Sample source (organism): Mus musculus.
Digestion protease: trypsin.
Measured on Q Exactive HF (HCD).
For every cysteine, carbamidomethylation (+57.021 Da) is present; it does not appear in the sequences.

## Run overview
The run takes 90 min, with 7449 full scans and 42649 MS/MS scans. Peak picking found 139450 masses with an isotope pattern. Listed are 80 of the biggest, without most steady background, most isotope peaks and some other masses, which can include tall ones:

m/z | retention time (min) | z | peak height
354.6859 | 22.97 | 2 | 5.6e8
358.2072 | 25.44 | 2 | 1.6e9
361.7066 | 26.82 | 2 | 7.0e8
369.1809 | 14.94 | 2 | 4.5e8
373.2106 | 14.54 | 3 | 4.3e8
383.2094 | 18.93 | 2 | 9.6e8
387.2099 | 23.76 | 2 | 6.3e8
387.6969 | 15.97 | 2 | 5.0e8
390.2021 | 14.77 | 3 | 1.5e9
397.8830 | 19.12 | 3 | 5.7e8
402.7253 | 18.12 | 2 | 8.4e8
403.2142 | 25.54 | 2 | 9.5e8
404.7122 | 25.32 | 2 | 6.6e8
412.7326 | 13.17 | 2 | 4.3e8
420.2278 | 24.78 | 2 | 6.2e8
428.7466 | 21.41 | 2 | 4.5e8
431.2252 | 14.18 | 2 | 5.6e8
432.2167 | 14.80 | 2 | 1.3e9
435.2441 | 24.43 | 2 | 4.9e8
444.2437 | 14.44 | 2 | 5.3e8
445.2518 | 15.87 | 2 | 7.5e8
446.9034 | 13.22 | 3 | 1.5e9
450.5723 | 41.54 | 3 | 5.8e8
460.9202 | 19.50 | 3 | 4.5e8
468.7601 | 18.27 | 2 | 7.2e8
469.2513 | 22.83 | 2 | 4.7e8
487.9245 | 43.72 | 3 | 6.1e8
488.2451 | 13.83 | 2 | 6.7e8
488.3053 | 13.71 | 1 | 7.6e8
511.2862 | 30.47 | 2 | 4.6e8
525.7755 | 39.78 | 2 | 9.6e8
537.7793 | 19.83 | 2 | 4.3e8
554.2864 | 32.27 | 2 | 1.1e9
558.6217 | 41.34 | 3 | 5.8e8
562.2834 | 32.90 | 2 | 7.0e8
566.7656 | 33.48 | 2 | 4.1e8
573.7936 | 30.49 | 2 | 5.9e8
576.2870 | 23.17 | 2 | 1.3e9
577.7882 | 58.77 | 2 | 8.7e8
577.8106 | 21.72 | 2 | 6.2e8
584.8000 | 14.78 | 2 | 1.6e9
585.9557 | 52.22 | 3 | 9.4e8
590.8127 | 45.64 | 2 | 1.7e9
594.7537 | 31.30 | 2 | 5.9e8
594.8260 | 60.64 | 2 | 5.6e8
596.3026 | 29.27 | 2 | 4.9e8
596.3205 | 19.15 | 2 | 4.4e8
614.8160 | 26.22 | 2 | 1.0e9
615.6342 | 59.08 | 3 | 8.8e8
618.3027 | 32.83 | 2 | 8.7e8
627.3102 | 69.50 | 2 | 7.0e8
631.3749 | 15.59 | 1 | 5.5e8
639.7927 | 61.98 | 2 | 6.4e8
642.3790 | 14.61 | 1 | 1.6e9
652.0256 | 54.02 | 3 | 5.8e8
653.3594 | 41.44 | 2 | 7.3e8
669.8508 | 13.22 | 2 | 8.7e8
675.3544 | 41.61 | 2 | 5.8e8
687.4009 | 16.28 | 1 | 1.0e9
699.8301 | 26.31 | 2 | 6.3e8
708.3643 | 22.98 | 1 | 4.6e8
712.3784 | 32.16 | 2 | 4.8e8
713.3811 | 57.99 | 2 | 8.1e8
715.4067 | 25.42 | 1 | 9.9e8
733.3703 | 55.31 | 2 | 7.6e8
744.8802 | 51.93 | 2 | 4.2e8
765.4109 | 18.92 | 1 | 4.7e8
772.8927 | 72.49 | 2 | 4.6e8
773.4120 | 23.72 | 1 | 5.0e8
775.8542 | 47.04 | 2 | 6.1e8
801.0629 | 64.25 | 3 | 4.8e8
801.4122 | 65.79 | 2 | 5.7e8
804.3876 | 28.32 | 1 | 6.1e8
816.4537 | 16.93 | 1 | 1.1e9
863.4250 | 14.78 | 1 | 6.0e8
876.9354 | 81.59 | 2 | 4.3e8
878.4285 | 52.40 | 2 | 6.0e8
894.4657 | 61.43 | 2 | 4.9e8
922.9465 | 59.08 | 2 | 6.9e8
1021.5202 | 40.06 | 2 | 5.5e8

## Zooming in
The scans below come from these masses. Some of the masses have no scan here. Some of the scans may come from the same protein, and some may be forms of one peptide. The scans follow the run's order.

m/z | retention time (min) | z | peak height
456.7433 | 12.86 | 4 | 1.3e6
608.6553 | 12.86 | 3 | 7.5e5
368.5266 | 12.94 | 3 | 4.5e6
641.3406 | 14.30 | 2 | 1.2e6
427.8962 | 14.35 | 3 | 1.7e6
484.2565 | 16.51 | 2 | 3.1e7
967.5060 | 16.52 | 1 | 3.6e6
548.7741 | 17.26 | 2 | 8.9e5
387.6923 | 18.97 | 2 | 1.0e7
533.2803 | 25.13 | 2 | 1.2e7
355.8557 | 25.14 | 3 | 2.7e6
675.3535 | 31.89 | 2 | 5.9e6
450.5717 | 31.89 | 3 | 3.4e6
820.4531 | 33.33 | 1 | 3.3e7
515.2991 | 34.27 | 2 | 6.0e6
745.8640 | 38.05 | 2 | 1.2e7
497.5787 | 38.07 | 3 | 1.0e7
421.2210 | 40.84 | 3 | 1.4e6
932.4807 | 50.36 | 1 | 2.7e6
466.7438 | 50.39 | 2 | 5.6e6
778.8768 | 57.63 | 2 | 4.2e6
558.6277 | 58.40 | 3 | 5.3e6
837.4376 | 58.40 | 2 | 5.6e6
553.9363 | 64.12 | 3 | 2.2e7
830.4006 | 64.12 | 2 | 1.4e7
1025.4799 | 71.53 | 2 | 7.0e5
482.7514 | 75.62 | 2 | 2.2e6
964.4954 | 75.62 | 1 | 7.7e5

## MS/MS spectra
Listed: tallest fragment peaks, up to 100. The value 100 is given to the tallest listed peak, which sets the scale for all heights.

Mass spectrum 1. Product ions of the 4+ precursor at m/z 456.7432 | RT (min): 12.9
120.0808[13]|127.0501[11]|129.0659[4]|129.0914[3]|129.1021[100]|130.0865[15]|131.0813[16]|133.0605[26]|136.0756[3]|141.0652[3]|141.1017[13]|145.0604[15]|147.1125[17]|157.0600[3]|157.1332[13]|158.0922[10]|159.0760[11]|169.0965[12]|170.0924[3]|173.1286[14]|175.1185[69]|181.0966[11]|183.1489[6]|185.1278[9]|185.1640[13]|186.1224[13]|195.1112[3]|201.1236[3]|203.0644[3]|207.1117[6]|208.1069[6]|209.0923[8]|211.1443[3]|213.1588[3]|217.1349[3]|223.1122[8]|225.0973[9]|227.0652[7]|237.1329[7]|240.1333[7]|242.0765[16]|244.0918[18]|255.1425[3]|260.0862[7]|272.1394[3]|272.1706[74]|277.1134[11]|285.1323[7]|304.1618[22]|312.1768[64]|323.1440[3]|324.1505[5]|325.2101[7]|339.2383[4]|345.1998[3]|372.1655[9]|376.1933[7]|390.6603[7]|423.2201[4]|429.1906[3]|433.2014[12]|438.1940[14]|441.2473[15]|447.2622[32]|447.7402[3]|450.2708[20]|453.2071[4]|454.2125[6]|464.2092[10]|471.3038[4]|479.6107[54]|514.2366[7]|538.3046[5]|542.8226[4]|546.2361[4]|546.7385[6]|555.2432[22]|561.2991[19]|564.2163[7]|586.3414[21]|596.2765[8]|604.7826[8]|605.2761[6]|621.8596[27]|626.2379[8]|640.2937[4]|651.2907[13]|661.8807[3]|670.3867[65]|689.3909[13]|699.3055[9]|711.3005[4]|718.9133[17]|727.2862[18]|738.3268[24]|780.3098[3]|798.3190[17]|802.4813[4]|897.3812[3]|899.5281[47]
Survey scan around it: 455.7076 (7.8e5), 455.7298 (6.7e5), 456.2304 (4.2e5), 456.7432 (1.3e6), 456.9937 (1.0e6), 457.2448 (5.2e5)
ID: GSDQPPASGKPLKKEER
Chance of being right: 0.99
Annotated peaks: 175.1185 y1; 304.1618 y2; 433.2014 y3; 561.2991 y4; 689.3909 y5; 345.1998 y5 2+; 802.4813 y6; 899.5281 y7; 450.2708 y7 2+; 542.8226 y9 2+; 586.3414 y10 2+; 621.8596 y11 2+; 670.3867 y12 2+; 447.2622 y12 3+; 718.9133 y13 2+; 479.6107 y13 3+; 145.0604 b2; 260.0862 b3; 158.0922 y1-NH3; 661.8807 y12-NH3 2+; 127.0501 b2-H2O; 242.0765 b3-H2O; 780.3098 b9-NH3; 454.2125 b10-H2O 2+; 339.2383 internal-KPL; 438.1940 internal-DQPP; 441.2473 internal-PASGK

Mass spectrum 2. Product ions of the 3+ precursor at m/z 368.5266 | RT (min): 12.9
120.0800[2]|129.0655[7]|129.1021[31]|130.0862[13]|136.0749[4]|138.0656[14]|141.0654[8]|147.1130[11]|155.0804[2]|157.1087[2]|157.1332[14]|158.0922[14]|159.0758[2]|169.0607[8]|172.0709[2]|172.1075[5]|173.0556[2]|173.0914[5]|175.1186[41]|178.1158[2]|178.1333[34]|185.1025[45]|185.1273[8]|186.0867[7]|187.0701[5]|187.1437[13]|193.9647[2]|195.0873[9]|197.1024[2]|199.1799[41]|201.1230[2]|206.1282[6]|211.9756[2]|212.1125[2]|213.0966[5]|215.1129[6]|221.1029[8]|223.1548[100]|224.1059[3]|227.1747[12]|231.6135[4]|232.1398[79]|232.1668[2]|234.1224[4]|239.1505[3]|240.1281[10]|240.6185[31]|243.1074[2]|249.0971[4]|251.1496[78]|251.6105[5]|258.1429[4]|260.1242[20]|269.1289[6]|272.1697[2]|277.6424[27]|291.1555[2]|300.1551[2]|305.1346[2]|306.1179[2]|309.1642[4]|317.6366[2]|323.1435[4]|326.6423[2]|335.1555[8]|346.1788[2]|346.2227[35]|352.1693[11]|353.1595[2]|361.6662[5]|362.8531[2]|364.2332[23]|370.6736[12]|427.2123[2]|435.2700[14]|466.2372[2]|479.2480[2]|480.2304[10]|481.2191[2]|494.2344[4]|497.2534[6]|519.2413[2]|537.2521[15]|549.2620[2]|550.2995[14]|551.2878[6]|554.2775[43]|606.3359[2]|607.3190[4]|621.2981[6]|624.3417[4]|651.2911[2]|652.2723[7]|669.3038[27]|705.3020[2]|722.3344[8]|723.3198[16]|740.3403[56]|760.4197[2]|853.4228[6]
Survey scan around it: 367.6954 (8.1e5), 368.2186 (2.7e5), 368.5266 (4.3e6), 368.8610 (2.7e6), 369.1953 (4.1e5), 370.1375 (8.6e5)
ID: HLIAN[Deamidated]GQHGR
Chance of being right: 0.99
Annotated peaks: 175.1186 y1; 232.1398 y2; 185.1025 y3 2+; 497.2534 y4; 554.2775 y5; 277.6424 y5 2+; 669.3038 y6; 335.1555 y6 2+; 740.3403 y7; 370.6736 y7 2+; 853.4228 y8; 427.2123 y8 2+; 251.1496 b2; 364.2332 b3; 435.2700 b4; 550.2995 b5; 607.3190 b6; 157.1087 y1-H2O; 158.0922 y1-NH3; 215.1129 y2-NH3; 352.1693 y3-NH3; 479.2480 y4-H2O; 480.2304 y4-NH3; 240.6185 y4-NH3 2+; 537.2521 y5-NH3; 269.1289 y5-NH3 2+; 652.2723 y6-NH3; 326.6423 y6-NH3 2+; 723.3198 y7-NH3; 346.2227 b3-H2O; 223.1548 a2; 362.8531 precursor-NH3 3+; 157.1332 internal-IA-CO; 159.0758 internal-AN[Deamidated]-CO; 173.0556 internal-N[Deamidated]G; 185.1273 internal-IA; 186.0867 internal-GQ; 187.0701 internal-AN[Deamidated]; 195.0873 internal-HG; 199.1799 internal-LI-CO; 227.1747 internal-LI; 300.1551 internal-IAN[Deamidated]; 323.1435 internal-GQH

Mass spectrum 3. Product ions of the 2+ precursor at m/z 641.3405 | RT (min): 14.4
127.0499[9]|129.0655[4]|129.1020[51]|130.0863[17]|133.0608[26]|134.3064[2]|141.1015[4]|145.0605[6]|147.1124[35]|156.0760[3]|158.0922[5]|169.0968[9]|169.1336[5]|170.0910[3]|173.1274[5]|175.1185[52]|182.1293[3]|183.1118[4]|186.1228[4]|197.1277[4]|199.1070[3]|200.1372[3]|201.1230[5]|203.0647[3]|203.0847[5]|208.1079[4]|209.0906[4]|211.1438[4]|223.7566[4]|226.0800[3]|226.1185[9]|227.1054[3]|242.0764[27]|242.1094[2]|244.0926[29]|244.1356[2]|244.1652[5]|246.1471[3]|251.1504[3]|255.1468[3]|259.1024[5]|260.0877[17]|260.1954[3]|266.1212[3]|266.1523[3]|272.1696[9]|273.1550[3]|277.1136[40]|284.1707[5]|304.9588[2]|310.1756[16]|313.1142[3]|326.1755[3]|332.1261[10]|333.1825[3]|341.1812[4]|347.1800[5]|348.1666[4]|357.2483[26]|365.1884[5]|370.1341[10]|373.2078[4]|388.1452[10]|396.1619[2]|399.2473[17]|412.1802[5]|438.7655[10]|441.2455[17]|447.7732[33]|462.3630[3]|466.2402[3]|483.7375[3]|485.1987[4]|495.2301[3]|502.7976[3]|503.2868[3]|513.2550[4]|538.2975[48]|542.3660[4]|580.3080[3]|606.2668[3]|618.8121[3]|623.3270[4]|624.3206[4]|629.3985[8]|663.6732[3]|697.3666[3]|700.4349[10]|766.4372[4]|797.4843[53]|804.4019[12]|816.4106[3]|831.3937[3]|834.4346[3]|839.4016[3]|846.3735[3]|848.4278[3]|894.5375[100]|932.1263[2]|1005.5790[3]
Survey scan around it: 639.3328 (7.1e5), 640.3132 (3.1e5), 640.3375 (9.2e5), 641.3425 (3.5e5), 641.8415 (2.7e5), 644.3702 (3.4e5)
Against scan 1, the neutral mass is about 542.28 Da lighter. Recurring here: scan 1's b2 and b3. Shifted by that mass, divided by the ion's charge: scan 1's y5 to 147.1124 (y1 here), y7 to 357.2483 (y3 here), y12 2+ to 399.2473 (y8 2+ here), y13 2+ to 447.7732 (y9 2+ here).
ID: GSDQPPASGKPLK
Chance of being right: 0.99
Annotated peaks: 147.1124 y1; 260.1954 y2; 357.2483 y3; 542.3660 y5; 629.3985 y6; 700.4349 y7; 797.4843 y8; 399.2473 y8 2+; 894.5375 y9; 447.7732 y9 2+; 145.0605 b2; 260.0877 b3; 388.1452 b4; 485.1987 b5; 129.1020 y1-H2O; 130.0863 y1-NH3; 438.7655 y9-H2O 2+; 1005.5790 y10-NH3; 502.7976 y10-H2O 2+; 503.2868 y10-NH3 2+; 127.0499 b2-H2O; 242.0764 b3-H2O; 370.1341 b4-H2O; 141.1015 internal-PA-CO; 169.0968 internal-PA; 186.1228 internal-GK; 203.0647 internal-SD; 211.1438 internal-PL; 226.1185 internal-QP; 244.0926 internal-DQ; 255.1468 internal-SGK-H2O; 273.1550 internal-SGK; 441.2455 internal-PASGK; 538.2975 internal-PPASGK

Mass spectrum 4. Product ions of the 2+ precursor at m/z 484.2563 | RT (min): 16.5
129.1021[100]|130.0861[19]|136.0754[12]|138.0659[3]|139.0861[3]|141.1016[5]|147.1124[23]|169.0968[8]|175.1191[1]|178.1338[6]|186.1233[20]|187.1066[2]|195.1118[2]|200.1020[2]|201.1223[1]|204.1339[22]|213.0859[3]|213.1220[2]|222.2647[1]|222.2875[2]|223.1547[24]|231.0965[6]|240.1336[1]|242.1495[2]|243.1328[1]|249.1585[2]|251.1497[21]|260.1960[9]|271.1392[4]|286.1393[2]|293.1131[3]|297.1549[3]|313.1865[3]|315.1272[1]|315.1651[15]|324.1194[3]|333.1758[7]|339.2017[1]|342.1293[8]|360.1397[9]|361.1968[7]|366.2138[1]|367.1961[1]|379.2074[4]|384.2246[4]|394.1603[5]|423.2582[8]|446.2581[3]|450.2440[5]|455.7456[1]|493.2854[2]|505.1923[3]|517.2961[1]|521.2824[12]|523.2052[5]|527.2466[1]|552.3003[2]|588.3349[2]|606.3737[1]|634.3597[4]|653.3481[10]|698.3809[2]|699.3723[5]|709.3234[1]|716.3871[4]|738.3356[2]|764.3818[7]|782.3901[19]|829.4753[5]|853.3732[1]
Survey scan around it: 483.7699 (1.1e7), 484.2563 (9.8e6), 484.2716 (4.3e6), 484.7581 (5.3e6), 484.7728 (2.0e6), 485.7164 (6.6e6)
ID: GKETEYLK
Chance of being right: 0.99
Annotated peaks: 147.1124 y1; 260.1960 y2; 423.2582 y3; 552.3003 y4; 653.3481 y5; 782.3901 y6; 455.7456 y7 2+; 186.1233 b2; 315.1651 b3; 129.1021 y1-H2O; 130.0861 y1-NH3; 764.3818 y6-H2O; 169.0968 b2-NH3; 297.1549 b3-H2O; 527.2466 b5-H2O; 342.1293 internal-ETE-H2O; 360.1397 internal-ETE; 394.1603 internal-TEY; 523.2052 internal-ETEY; 136.0754 Imm-Y

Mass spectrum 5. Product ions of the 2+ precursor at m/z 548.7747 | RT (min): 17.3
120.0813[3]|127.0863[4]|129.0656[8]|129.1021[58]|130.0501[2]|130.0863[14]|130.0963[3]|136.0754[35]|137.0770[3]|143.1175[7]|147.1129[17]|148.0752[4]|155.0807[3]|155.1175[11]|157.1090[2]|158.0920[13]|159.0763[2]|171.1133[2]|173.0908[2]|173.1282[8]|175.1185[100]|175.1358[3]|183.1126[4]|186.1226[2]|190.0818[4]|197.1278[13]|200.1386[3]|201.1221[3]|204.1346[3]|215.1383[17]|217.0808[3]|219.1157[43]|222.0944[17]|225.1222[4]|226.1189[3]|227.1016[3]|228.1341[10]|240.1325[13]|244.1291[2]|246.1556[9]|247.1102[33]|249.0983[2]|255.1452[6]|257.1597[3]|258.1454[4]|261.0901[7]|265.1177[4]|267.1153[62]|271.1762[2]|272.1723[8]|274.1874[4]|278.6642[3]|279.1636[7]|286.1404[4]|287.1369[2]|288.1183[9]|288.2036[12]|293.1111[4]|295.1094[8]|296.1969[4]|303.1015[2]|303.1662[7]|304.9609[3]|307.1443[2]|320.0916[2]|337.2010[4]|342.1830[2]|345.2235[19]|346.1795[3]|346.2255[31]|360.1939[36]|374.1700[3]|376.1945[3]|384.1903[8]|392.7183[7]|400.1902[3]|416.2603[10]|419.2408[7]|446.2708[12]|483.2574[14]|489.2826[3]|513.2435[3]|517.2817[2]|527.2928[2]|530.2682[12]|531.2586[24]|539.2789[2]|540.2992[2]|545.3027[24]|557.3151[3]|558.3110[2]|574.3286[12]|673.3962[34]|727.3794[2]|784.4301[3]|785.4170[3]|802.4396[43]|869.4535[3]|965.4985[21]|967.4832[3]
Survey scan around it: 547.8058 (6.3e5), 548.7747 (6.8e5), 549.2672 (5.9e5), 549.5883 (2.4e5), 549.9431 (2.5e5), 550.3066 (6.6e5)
ID: MYEKEQLR
Chance of being right: 0.99
Annotated peaks: 175.1185 y1; 288.2036 y2; 416.2603 y3; 545.3027 y4; 673.3962 y5; 337.2010 y5 2+; 802.4396 y6; 965.4985 y7; 483.2574 y7 2+; 295.1094 b2; 157.1090 y1-H2O; 158.0920 y1-NH3; 271.1762 y2-NH3; 527.2928 y4-H2O; 784.4301 y6-H2O; 785.4170 y6-NH3; 392.7183 y6-H2O 2+; 267.1153 a2; 136.0754 Imm-Y; 137.0770 Imm-Y iso1

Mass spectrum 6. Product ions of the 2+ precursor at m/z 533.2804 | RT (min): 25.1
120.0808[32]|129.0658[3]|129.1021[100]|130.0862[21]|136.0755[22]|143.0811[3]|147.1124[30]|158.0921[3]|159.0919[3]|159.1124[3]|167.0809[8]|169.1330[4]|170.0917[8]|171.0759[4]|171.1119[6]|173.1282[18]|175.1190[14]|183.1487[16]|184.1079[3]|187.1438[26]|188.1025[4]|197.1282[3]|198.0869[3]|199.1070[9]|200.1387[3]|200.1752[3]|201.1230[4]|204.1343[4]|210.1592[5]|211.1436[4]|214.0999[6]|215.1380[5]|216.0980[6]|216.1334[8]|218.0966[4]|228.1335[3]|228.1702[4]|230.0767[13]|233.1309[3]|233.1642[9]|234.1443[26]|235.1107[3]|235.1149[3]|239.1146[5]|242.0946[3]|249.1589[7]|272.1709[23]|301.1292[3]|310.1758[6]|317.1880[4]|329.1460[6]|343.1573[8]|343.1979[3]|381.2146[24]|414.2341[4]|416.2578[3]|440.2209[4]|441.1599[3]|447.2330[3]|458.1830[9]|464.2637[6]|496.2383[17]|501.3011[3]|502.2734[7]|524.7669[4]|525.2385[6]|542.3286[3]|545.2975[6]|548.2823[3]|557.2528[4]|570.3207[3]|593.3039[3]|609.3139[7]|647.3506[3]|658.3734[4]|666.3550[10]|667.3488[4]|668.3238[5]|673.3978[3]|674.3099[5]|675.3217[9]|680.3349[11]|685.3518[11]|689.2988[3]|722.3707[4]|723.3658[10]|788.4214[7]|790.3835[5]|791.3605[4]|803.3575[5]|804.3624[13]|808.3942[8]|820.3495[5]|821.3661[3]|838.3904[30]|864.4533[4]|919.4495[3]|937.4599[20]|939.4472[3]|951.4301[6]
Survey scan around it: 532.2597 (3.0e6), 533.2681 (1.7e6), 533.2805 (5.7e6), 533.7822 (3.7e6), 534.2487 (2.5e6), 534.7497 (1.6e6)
ID: KVDNIDFSK
Chance of being right: 0.99
Annotated peaks: 147.1124 y1; 234.1443 y2; 381.2146 y3; 496.2383 y4; 723.3658 y6; 838.3904 y7; 937.4599 y8; 228.1702 b2; 343.1979 b3; 570.3207 b5; 685.3518 b6; 919.4495 b8; 129.1021 y1-H2O; 130.0862 y1-NH3; 216.1334 y2-H2O; 821.3661 y7-NH3; 210.1592 b2-H2O; 211.1436 b2-NH3; 668.3238 b6-NH3; 200.1752 a2; 542.3286 a5; 524.7669 precursor-NH3 2+; 329.1460 internal-VDN; 343.1573 internal-DNI; 120.0808 Imm-F

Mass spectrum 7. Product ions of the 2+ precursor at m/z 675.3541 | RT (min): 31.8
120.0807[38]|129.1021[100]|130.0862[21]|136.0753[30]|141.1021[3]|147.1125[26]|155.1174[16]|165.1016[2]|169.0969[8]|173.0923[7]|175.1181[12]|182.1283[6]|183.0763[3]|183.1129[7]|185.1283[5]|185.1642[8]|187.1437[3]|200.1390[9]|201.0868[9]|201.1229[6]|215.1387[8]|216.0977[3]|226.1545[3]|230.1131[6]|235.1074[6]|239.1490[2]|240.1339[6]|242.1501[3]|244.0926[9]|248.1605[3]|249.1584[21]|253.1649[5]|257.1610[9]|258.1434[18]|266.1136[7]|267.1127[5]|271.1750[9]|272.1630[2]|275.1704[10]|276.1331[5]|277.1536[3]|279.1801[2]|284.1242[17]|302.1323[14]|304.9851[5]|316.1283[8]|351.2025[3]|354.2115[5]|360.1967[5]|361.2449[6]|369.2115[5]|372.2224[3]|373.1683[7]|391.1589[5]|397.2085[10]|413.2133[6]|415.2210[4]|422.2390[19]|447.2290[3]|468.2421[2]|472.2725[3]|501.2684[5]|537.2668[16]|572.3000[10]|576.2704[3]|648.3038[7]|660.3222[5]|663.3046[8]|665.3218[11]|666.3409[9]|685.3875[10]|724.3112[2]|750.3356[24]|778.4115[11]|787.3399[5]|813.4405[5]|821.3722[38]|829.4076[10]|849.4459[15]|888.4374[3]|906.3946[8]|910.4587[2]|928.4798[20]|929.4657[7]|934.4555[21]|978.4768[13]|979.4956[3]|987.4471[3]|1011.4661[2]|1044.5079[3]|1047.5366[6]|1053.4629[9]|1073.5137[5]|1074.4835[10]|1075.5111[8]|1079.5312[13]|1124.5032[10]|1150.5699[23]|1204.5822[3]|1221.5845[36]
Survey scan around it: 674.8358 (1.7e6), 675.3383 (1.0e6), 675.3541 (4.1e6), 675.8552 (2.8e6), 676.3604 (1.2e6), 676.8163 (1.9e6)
ID: KAATEALQDFQK
Chance of being right: 0.99
Annotated peaks: 147.1125 y1; 275.1704 y2; 422.2390 y3; 537.2668 y4; 665.3218 y5; 778.4115 y6; 849.4459 y7; 978.4768 y8; 1079.5312 y9; 1150.5699 y10; 200.1390 b2; 271.1750 b3; 372.2224 b4; 501.2684 b5; 572.3000 b6; 685.3875 b7; 813.4405 b8; 928.4798 b9; 129.1021 y1-H2O; 130.0862 y1-NH3; 257.1610 y2-H2O; 258.1434 y2-NH3; 648.3038 y5-NH3; 1204.5822 y11-NH3; 182.1283 b2-H2O; 183.1129 b2-NH3; 253.1649 b3-H2O; 354.2115 b4-H2O; 910.4587 b9-H2O; 666.3409 precursor-H2O 2+; 284.1242 internal-ATE-H2O; 302.1323 internal-ATE; 373.1683 internal-AATE; 391.1589 internal-QDF; 415.2210 internal-TEAL; 120.0807 Imm-F

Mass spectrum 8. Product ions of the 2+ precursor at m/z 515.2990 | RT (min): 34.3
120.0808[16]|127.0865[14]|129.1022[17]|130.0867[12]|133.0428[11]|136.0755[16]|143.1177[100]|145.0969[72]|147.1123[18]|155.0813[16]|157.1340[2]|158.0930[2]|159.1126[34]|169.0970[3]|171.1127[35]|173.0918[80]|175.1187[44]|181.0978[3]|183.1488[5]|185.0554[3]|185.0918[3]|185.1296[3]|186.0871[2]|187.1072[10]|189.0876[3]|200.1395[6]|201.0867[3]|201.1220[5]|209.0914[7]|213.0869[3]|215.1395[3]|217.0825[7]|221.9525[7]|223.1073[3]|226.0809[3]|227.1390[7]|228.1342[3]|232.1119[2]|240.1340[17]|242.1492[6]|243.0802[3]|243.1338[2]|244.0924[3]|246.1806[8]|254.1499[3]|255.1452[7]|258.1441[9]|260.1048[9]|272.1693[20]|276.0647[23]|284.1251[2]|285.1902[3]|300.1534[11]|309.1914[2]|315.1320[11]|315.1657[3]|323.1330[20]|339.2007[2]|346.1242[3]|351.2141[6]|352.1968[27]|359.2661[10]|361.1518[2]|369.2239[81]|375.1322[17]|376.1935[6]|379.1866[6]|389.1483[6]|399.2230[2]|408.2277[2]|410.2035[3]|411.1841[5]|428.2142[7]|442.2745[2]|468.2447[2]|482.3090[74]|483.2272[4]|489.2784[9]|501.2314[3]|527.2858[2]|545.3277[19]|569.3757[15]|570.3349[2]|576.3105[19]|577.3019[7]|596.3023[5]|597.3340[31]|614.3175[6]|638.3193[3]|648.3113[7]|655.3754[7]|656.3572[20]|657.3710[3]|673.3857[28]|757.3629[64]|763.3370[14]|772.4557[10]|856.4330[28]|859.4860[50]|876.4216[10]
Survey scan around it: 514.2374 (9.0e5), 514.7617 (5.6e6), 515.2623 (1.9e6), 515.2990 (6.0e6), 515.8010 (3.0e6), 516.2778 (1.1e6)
ID: AVSVQGELVK
Chance of being right: 0.99
Annotated peaks: 147.1123 y1; 246.1806 y2; 359.2661 y3; 545.3277 y5; 673.3857 y6; 772.4557 y7; 859.4860 y8; 171.1127 b2; 258.1441 b3; 129.1022 y1-H2O; 130.0867 y1-NH3; 655.3754 y6-H2O; 656.3572 y6-NH3; 240.1340 b3-H2O; 339.2007 b4-H2O; 468.2447 b5-NH3; 143.1177 a2; 300.1534 internal-GEL; 315.1657 internal-SVQ; 399.2230 internal-GELV; 428.2142 internal-QGEL
Looks chimeric with: TAVCDIPPR/2 at m/z 514.76, with 173.0918 b2; 175.1187 y1; 272.1693 y2; 369.2239 y3; 482.3090 y4; 597.3340 y5; 757.3629 y6; 856.4330 y7

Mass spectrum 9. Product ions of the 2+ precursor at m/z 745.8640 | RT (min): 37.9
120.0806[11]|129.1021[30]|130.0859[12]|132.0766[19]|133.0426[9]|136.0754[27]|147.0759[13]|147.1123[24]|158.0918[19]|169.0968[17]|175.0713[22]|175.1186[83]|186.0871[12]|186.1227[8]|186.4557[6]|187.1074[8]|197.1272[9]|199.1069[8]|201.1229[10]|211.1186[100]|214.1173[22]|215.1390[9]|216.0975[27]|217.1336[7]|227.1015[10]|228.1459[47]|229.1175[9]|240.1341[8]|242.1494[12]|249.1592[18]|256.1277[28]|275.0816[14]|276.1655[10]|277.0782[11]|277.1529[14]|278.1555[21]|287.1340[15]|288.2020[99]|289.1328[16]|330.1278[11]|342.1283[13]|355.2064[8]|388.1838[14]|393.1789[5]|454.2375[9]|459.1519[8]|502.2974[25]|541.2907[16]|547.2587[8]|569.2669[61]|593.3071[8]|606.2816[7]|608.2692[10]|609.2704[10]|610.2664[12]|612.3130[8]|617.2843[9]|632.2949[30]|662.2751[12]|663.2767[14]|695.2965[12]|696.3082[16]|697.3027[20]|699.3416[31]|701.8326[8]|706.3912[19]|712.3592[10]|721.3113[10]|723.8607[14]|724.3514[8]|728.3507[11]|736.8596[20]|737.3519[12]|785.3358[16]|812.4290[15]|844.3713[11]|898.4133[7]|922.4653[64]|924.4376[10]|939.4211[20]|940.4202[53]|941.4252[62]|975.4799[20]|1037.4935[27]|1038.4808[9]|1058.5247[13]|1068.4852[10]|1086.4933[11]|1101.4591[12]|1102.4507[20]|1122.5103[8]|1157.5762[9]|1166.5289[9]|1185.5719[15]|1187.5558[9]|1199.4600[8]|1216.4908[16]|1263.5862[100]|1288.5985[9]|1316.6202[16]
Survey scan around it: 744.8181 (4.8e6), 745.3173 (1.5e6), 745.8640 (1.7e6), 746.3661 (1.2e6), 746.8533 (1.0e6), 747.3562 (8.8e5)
ID: ARPEDSELSTVMR
Chance of being right: 0.99
Annotated peaks: 175.1186 y1; 593.3071 y5; 706.3912 y6; 922.4653 y8; 1037.4935 y9; 1166.5289 y10; 1263.5862 y11; 632.2949 y11 2+; 228.1459 b2; 454.2375 b4; 569.2669 b5; 785.3358 b7; 393.1789 b7 2+; 898.4133 b8; 1086.4933 b10; 1185.5719 b11; 1316.6202 b12; 158.0918 y1-NH3; 289.1328 y2-NH3; 701.8326 y12-NH3 2+; 211.1186 b2-NH3; 1068.4852 b10-H2O; 1157.5762 a11; 736.8596 precursor-H2O 2+; 737.3519 precursor-NH3 2+; 342.1283 internal-PED

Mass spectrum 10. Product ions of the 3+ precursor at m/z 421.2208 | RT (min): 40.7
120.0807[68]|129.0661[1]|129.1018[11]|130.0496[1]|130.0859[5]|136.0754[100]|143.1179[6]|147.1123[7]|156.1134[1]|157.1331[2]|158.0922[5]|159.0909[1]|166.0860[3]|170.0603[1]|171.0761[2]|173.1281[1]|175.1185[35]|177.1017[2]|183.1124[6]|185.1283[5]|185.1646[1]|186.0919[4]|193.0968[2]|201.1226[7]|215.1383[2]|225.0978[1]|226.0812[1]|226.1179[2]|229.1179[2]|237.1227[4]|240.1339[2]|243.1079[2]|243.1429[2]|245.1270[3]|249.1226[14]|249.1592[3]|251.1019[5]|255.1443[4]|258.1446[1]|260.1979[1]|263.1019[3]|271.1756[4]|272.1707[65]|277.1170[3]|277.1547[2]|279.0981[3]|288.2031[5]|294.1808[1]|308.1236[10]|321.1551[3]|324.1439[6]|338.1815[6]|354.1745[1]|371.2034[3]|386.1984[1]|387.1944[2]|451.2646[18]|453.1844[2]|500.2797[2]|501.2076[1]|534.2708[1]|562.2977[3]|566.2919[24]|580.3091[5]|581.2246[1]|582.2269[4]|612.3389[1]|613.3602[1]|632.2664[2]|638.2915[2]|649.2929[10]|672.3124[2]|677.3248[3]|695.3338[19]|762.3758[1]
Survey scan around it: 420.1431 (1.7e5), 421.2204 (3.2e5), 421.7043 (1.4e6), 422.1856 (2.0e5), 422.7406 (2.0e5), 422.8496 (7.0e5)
ID: KNQYDILDPR
Chance of being right: 0.99
Annotated peaks: 175.1185 y1; 272.1707 y2; 387.1944 y3; 500.2797 y4; 613.3602 y5; 243.1429 b2; 371.2034 b3; 534.2708 b4; 649.2929 b5; 762.3758 b6; 158.0922 y1-NH3; 255.1443 y2-NH3; 226.1179 b2-NH3; 354.1745 b3-NH3; 177.1017 b3-H2O 2+; 632.2664 b5-NH3; 201.1226 internal-DI-CO; 229.1179 internal-DI; 243.1079 internal-NQ; 251.1019 internal-YD-CO; 279.0981 internal-YD; 136.0754 Imm-Y
Looks chimeric with: WHEEVEIYR/3 at m/z 420.87, with 324.1439 b2; 338.1815 y2; 451.2646 y3; 453.1844 b3; 580.3091 y4; 582.2269 b4

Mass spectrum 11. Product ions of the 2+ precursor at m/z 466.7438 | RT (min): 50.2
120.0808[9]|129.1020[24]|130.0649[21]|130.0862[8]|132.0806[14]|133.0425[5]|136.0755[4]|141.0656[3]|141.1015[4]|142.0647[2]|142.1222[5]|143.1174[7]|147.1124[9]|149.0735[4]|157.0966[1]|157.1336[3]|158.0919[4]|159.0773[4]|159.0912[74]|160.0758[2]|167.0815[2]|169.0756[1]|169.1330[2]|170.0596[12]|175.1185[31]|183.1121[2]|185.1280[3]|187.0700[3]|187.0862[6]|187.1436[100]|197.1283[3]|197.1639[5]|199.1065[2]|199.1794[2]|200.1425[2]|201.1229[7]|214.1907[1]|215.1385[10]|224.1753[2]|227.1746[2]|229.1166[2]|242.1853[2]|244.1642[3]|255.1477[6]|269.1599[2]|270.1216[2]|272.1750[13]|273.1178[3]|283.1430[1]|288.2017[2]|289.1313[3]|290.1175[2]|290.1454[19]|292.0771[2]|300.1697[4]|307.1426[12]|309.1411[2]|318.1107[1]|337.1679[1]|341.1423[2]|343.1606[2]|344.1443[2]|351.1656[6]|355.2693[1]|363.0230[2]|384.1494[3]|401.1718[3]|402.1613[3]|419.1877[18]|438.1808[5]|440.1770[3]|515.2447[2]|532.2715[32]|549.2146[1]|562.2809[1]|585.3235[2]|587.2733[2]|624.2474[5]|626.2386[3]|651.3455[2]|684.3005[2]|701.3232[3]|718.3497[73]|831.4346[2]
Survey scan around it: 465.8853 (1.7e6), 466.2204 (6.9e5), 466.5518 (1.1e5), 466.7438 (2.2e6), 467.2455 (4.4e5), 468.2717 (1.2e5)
ID: TLWIEDR
Chance of being right: 0.99
Annotated peaks: 175.1185 y1; 290.1454 y2; 419.1877 y3; 532.2715 y4; 718.3497 y5; 831.4346 y6; 215.1385 b2; 158.0919 y1-NH3; 273.1178 y2-NH3; 402.1613 y3-NH3; 515.2447 y4-NH3; 701.3232 y5-NH3; 351.1656 y5-NH3 2+; 197.1283 b2-H2O; 187.1436 a2; 272.1750 internal-LW-CO; 300.1697 internal-LW; 159.0912 Imm-W

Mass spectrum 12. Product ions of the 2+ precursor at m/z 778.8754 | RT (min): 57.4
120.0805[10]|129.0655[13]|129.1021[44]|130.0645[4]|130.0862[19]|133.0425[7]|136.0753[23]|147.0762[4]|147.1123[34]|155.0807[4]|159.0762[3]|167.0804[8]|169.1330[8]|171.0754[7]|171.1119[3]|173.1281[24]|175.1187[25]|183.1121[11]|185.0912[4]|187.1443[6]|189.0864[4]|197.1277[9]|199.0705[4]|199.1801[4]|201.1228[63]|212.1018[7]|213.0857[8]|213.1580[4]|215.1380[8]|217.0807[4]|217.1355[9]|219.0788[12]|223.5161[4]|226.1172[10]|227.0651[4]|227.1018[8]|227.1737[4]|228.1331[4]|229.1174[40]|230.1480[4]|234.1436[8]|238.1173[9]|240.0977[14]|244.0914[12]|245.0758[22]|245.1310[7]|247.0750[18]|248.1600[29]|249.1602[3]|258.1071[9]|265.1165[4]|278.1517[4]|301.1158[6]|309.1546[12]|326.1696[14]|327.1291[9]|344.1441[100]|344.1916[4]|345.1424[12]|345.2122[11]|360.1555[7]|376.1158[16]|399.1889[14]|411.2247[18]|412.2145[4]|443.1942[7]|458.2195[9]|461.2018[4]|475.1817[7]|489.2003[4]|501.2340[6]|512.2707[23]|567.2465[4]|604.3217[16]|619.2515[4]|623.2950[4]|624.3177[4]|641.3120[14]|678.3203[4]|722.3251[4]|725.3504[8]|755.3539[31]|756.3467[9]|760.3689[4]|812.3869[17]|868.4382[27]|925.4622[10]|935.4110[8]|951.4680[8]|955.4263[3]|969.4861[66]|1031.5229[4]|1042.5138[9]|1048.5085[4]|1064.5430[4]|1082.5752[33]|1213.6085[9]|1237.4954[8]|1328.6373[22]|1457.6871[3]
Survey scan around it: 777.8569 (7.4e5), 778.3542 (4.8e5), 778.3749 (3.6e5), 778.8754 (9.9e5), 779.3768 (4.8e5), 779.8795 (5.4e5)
ID: VEDMLTLNETYTK
Chance of being right: 0.99
Annotated peaks: 147.1123 y1; 248.1600 y2; 411.2247 y3; 512.2707 y4; 641.3120 y5; 755.3539 y6; 868.4382 y7; 969.4861 y8; 1082.5752 y9; 1213.6085 y10; 1328.6373 y11; 1457.6871 y12; 229.1174 b2; 344.1441 b3; 475.1817 b4; 129.1021 y1-H2O; 130.0862 y1-NH3; 230.1480 y2-H2O; 623.2950 y5-H2O; 951.4680 y8-H2O; 201.1228 a2; 187.1443 internal-LT-CO; 197.1277 internal-LT-H2O; 215.1380 internal-LT; 217.0807 internal-ED-CO; 217.1355 internal-ML-CO; 219.0788 internal-DM-CO; 227.0651 internal-ED-H2O; 228.1331 internal-LN; 244.0914 internal-NE; 245.0758 internal-ED; 245.1310 internal-ML; 247.0750 internal-DM; 265.1165 internal-TY; 327.1291 internal-NET-H2O; 345.1424 internal-NET; 360.1555 internal-DML; 376.1158 internal-EDM; 458.2195 internal-TLNE; 461.2018 internal-DMLT; 489.2003 internal-EDML; 136.0753 Imm-Y

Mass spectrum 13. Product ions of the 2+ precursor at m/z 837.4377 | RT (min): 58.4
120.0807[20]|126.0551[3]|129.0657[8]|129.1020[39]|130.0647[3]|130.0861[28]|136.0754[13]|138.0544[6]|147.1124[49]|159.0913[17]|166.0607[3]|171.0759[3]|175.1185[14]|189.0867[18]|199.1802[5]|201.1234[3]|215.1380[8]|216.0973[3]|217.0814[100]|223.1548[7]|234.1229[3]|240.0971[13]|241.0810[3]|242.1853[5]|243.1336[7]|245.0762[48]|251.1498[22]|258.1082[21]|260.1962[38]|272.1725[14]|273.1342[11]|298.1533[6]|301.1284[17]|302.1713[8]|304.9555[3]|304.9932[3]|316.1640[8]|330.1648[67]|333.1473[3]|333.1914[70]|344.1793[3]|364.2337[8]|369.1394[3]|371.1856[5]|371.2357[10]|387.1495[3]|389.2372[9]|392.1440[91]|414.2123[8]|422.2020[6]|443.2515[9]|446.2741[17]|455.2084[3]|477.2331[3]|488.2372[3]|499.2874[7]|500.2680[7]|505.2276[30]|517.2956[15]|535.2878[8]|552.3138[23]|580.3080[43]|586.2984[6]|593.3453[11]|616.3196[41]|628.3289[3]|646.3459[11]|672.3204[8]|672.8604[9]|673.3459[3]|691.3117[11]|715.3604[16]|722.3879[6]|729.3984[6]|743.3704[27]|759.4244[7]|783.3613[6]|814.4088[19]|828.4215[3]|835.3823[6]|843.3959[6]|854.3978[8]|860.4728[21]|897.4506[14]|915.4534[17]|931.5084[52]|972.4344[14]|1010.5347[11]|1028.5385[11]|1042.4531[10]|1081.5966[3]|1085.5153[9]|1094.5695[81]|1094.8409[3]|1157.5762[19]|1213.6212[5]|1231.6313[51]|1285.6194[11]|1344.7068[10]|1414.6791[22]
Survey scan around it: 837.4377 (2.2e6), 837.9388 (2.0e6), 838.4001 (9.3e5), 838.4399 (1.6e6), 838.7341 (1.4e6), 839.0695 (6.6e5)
ID: SEILHYATLEQEIK
Chance of being right: 0.99
Annotated peaks: 147.1124 y1; 260.1962 y2; 389.2372 y3; 517.2956 y4; 646.3459 y5; 759.4244 y6; 860.4728 y7; 931.5084 y8; 1094.5695 y9; 1231.6313 y10; 616.3196 y10 2+; 1344.7068 y11; 672.8604 y11 2+; 729.3984 y12 2+; 217.0814 b2; 330.1648 b3; 443.2515 b4; 580.3080 b5; 743.3704 b6; 814.4088 b7; 915.4534 b8; 1028.5385 b9; 1157.5762 b10; 1414.6791 b12; 129.1020 y1-H2O; 130.0861 y1-NH3; 242.1853 y2-H2O; 499.2874 y4-H2O; 500.2680 y4-NH3; 628.3289 y5-H2O; 1213.6212 y10-H2O; 897.4506 b8-H2O; 1010.5347 b9-H2O; 189.0867 a2; 302.1713 a3; 552.3138 a5; 215.1380 internal-TL; 223.1548 internal-LH-CO; 240.0971 internal-EQ-H2O; 243.1336 internal-EI; 251.1498 internal-LH; 258.1082 internal-EQ; 273.1342 internal-HY-CO; 301.1284 internal-HY; 344.1793 internal-TLE; 364.2337 internal-ILH; 369.1394 internal-EQE-H2O; 387.1495 internal-EQE; 414.2123 internal-LHY; 136.0754 Imm-Y

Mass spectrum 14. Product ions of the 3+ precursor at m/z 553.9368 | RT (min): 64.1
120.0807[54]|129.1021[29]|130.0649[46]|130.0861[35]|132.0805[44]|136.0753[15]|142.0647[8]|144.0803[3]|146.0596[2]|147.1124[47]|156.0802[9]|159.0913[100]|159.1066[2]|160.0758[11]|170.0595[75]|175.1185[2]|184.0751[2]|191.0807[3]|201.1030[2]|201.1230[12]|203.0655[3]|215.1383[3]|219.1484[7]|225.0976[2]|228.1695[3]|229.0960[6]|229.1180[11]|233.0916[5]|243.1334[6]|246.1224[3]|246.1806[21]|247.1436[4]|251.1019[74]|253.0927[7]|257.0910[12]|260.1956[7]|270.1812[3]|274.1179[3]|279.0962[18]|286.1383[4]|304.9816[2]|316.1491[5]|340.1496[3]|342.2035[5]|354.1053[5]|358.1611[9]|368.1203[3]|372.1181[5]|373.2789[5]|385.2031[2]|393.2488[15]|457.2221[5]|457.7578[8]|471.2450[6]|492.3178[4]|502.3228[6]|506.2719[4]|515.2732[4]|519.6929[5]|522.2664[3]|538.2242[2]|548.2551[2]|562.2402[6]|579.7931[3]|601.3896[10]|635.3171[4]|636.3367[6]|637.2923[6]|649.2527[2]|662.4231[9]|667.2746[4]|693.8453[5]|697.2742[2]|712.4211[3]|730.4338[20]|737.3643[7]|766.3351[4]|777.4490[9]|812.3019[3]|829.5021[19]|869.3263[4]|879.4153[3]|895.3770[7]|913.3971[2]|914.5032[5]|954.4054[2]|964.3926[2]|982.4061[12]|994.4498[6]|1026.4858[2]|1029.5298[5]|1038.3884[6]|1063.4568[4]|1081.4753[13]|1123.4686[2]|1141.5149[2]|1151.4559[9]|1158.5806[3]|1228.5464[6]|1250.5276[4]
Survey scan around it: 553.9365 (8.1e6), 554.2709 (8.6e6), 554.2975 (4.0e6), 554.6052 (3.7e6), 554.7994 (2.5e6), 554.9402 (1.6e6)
ID: WSDLEDHDGLVFVK
Chance of being right: 0.99
Annotated peaks: 147.1124 y1; 246.1806 y2; 393.2488 y3; 492.3178 y4; 662.4231 y6; 777.4490 y7; 914.5032 y8; 457.7578 y8 2+; 1029.5298 y9; 515.2732 y9 2+; 1158.5806 y10; 579.7931 y10 2+; 636.3367 y11 2+; 693.8453 y12 2+; 737.3643 y13 2+; 274.1179 b2; 129.1021 y1-H2O; 130.0861 y1-NH3; 228.1695 y2-H2O; 246.1224 a2; 270.1812 internal-GLV; 286.1383 internal-DGL; 316.1491 internal-SDL; 340.1496 internal-DLE-H2O; 358.1611 internal-DLE; 368.1203 internal-DHD; 120.0807 Imm-F; 159.0913 Imm-W
Looks chimeric with: DYVEVELLK/2 at m/z 554.30, with 260.1956 y2; 279.0962 b2; 373.2789 y3; 502.3228 y4; 601.3896 y5; 730.4338 y6; 829.5021 y7

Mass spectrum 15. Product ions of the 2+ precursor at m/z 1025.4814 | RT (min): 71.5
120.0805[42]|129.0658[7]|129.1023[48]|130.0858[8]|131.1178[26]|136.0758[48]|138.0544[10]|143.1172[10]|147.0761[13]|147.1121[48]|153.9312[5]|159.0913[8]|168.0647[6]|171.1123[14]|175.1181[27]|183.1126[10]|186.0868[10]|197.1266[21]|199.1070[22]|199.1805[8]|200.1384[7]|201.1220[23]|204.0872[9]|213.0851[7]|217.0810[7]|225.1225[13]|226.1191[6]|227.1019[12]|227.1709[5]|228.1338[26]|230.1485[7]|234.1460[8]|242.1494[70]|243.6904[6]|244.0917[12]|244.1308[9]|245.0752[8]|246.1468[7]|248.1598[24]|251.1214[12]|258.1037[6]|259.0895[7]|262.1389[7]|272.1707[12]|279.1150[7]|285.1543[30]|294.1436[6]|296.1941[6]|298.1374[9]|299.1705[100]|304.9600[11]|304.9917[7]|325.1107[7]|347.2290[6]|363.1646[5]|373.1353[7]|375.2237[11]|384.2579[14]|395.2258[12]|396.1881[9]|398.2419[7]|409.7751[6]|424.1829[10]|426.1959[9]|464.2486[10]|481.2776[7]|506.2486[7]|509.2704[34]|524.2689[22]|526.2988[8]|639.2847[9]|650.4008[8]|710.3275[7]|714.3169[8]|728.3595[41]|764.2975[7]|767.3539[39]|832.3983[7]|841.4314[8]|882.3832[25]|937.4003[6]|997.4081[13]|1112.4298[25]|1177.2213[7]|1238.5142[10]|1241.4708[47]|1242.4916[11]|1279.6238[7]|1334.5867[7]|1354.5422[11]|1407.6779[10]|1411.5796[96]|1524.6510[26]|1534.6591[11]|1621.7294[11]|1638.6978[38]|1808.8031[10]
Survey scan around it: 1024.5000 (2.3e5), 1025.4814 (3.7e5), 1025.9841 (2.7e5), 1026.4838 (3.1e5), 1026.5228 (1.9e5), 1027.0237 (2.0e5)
ID: LQGINLGLEDDDGADEFTK
Chance of being right: 0.99
Annotated peaks: 147.1121 y1; 248.1598 y2; 395.2258 y3; 524.2689 y4; 710.3275 y6; 767.3539 y7; 882.3832 y8; 997.4081 y9; 1112.4298 y10; 1241.4708 y11; 1354.5422 y12; 1411.5796 y13; 1524.6510 y14; 1638.6978 y15; 1808.8031 y17; 242.1494 b2; 299.1705 b3; 526.2988 b5; 129.1023 y1-H2O; 130.0858 y1-NH3; 230.1485 y2-H2O; 225.1225 b2-NH3; 509.2704 b5-NH3; 129.0658 internal-GA; 143.1172 internal-GI-CO; 171.1123 internal-GI; 186.0868 internal-QG; 200.1384 internal-IN-CO; 217.0810 internal-ED-CO; 228.1338 internal-IN; 244.0917 internal-DGA; 245.0752 internal-ED; 285.1543 internal-GIN; 373.1353 internal-GADE; 120.0805 Imm-F

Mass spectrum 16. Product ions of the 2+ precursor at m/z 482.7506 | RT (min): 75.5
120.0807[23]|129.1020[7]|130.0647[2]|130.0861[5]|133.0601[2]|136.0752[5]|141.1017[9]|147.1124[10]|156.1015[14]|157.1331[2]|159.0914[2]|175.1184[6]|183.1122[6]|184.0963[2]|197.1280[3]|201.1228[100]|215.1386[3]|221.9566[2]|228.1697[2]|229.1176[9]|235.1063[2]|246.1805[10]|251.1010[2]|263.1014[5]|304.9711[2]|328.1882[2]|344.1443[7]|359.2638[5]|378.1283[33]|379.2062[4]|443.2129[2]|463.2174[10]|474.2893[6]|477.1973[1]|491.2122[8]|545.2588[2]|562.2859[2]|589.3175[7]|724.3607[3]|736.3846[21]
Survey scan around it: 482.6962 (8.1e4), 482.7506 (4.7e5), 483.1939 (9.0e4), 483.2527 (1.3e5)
ID: DIFDDLVK
Chance of being right: 0.99
Annotated peaks: 147.1124 y1; 246.1805 y2; 359.2638 y3; 474.2893 y4; 589.3175 y5; 736.3846 y6; 229.1176 b2; 491.2122 b4; 129.1020 y1-H2O; 130.0861 y1-NH3; 228.1697 y2-H2O; 201.1228 a2; 463.2174 a4; 235.1063 internal-FD-CO; 263.1014 internal-FD; 328.1882 internal-DLV; 344.1443 internal-DDL; 378.1283 internal-FDD; 443.2129 internal-DDLV; 120.0807 Imm-F

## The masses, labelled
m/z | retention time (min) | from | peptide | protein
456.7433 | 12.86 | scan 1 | GSDQPPASGKPLKKEER | Dnah8
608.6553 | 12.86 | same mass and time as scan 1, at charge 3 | GSDQPPASGKPLKKEER | Dnah8
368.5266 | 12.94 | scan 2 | HLIAN[Deamidated]GQHGR | Cers3
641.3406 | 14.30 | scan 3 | GSDQPPASGKPLK | Dnah8
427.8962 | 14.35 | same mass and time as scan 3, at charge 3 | GSDQPPASGKPLK | Dnah8
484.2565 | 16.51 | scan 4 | GKETEYLK | Cers3
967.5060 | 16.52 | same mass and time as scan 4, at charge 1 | GKETEYLK | Cers3
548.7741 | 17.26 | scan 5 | MYEKEQLR | Sympk
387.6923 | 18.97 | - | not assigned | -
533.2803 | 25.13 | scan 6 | KVDNIDFSK | Dnah8
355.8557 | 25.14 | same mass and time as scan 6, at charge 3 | KVDNIDFSK | Dnah8
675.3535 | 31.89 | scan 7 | KAATEALQDFQK | Dnah8
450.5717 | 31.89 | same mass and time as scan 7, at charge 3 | KAATEALQDFQK | Dnah8
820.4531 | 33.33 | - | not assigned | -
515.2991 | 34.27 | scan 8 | AVSVQGELVK | Dnah8
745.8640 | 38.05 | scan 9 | ARPEDSELSTVMR | Dnah8
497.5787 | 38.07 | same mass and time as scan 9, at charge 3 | ARPEDSELSTVMR | Dnah8
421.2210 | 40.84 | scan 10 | KNQYDILDPR | Dnah8
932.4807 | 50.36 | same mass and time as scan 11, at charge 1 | TLWIEDR | Dnah8
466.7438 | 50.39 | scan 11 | TLWIEDR | Dnah8
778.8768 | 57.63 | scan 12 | VEDMLTLNETYTK | Dnah8
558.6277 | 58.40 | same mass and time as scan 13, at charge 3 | SEILHYATLEQEIK | Dnah8
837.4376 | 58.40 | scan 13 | SEILHYATLEQEIK | Dnah8
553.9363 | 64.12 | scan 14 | WSDLEDHDGLVFVK | Cers3
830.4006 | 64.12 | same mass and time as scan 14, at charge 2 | WSDLEDHDGLVFVK | Cers3
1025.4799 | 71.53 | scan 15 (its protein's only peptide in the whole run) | LQGINLGLEDDDGADEFTK | Cep97 (rests on one peptide)
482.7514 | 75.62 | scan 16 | DIFDDLVK | Dnah8
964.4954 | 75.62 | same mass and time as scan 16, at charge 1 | DIFDDLVK | Dnah8

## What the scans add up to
- Scans 1, 3, 6, 7, 8, 9, 10, 11, 12, 13 and 16: 11 peptides of Dynein axonemal heavy chain 8 (Dnah8, Q91XQ0). These scans cover residues 357-365, 652-661, 985-997, 1183-1199, 1239-1250, 1253-1259, 1278-1291, 1420-1429, 2005-2012 and 2278-2290 of its 4731 residues.
- Scans 2, 4 and 14: 3 peptides of Ceramide synthase 3 (Cers3, Q1A3B0). These scans cover residues 22-35, 359-366 and 374-383 of its 383 residues.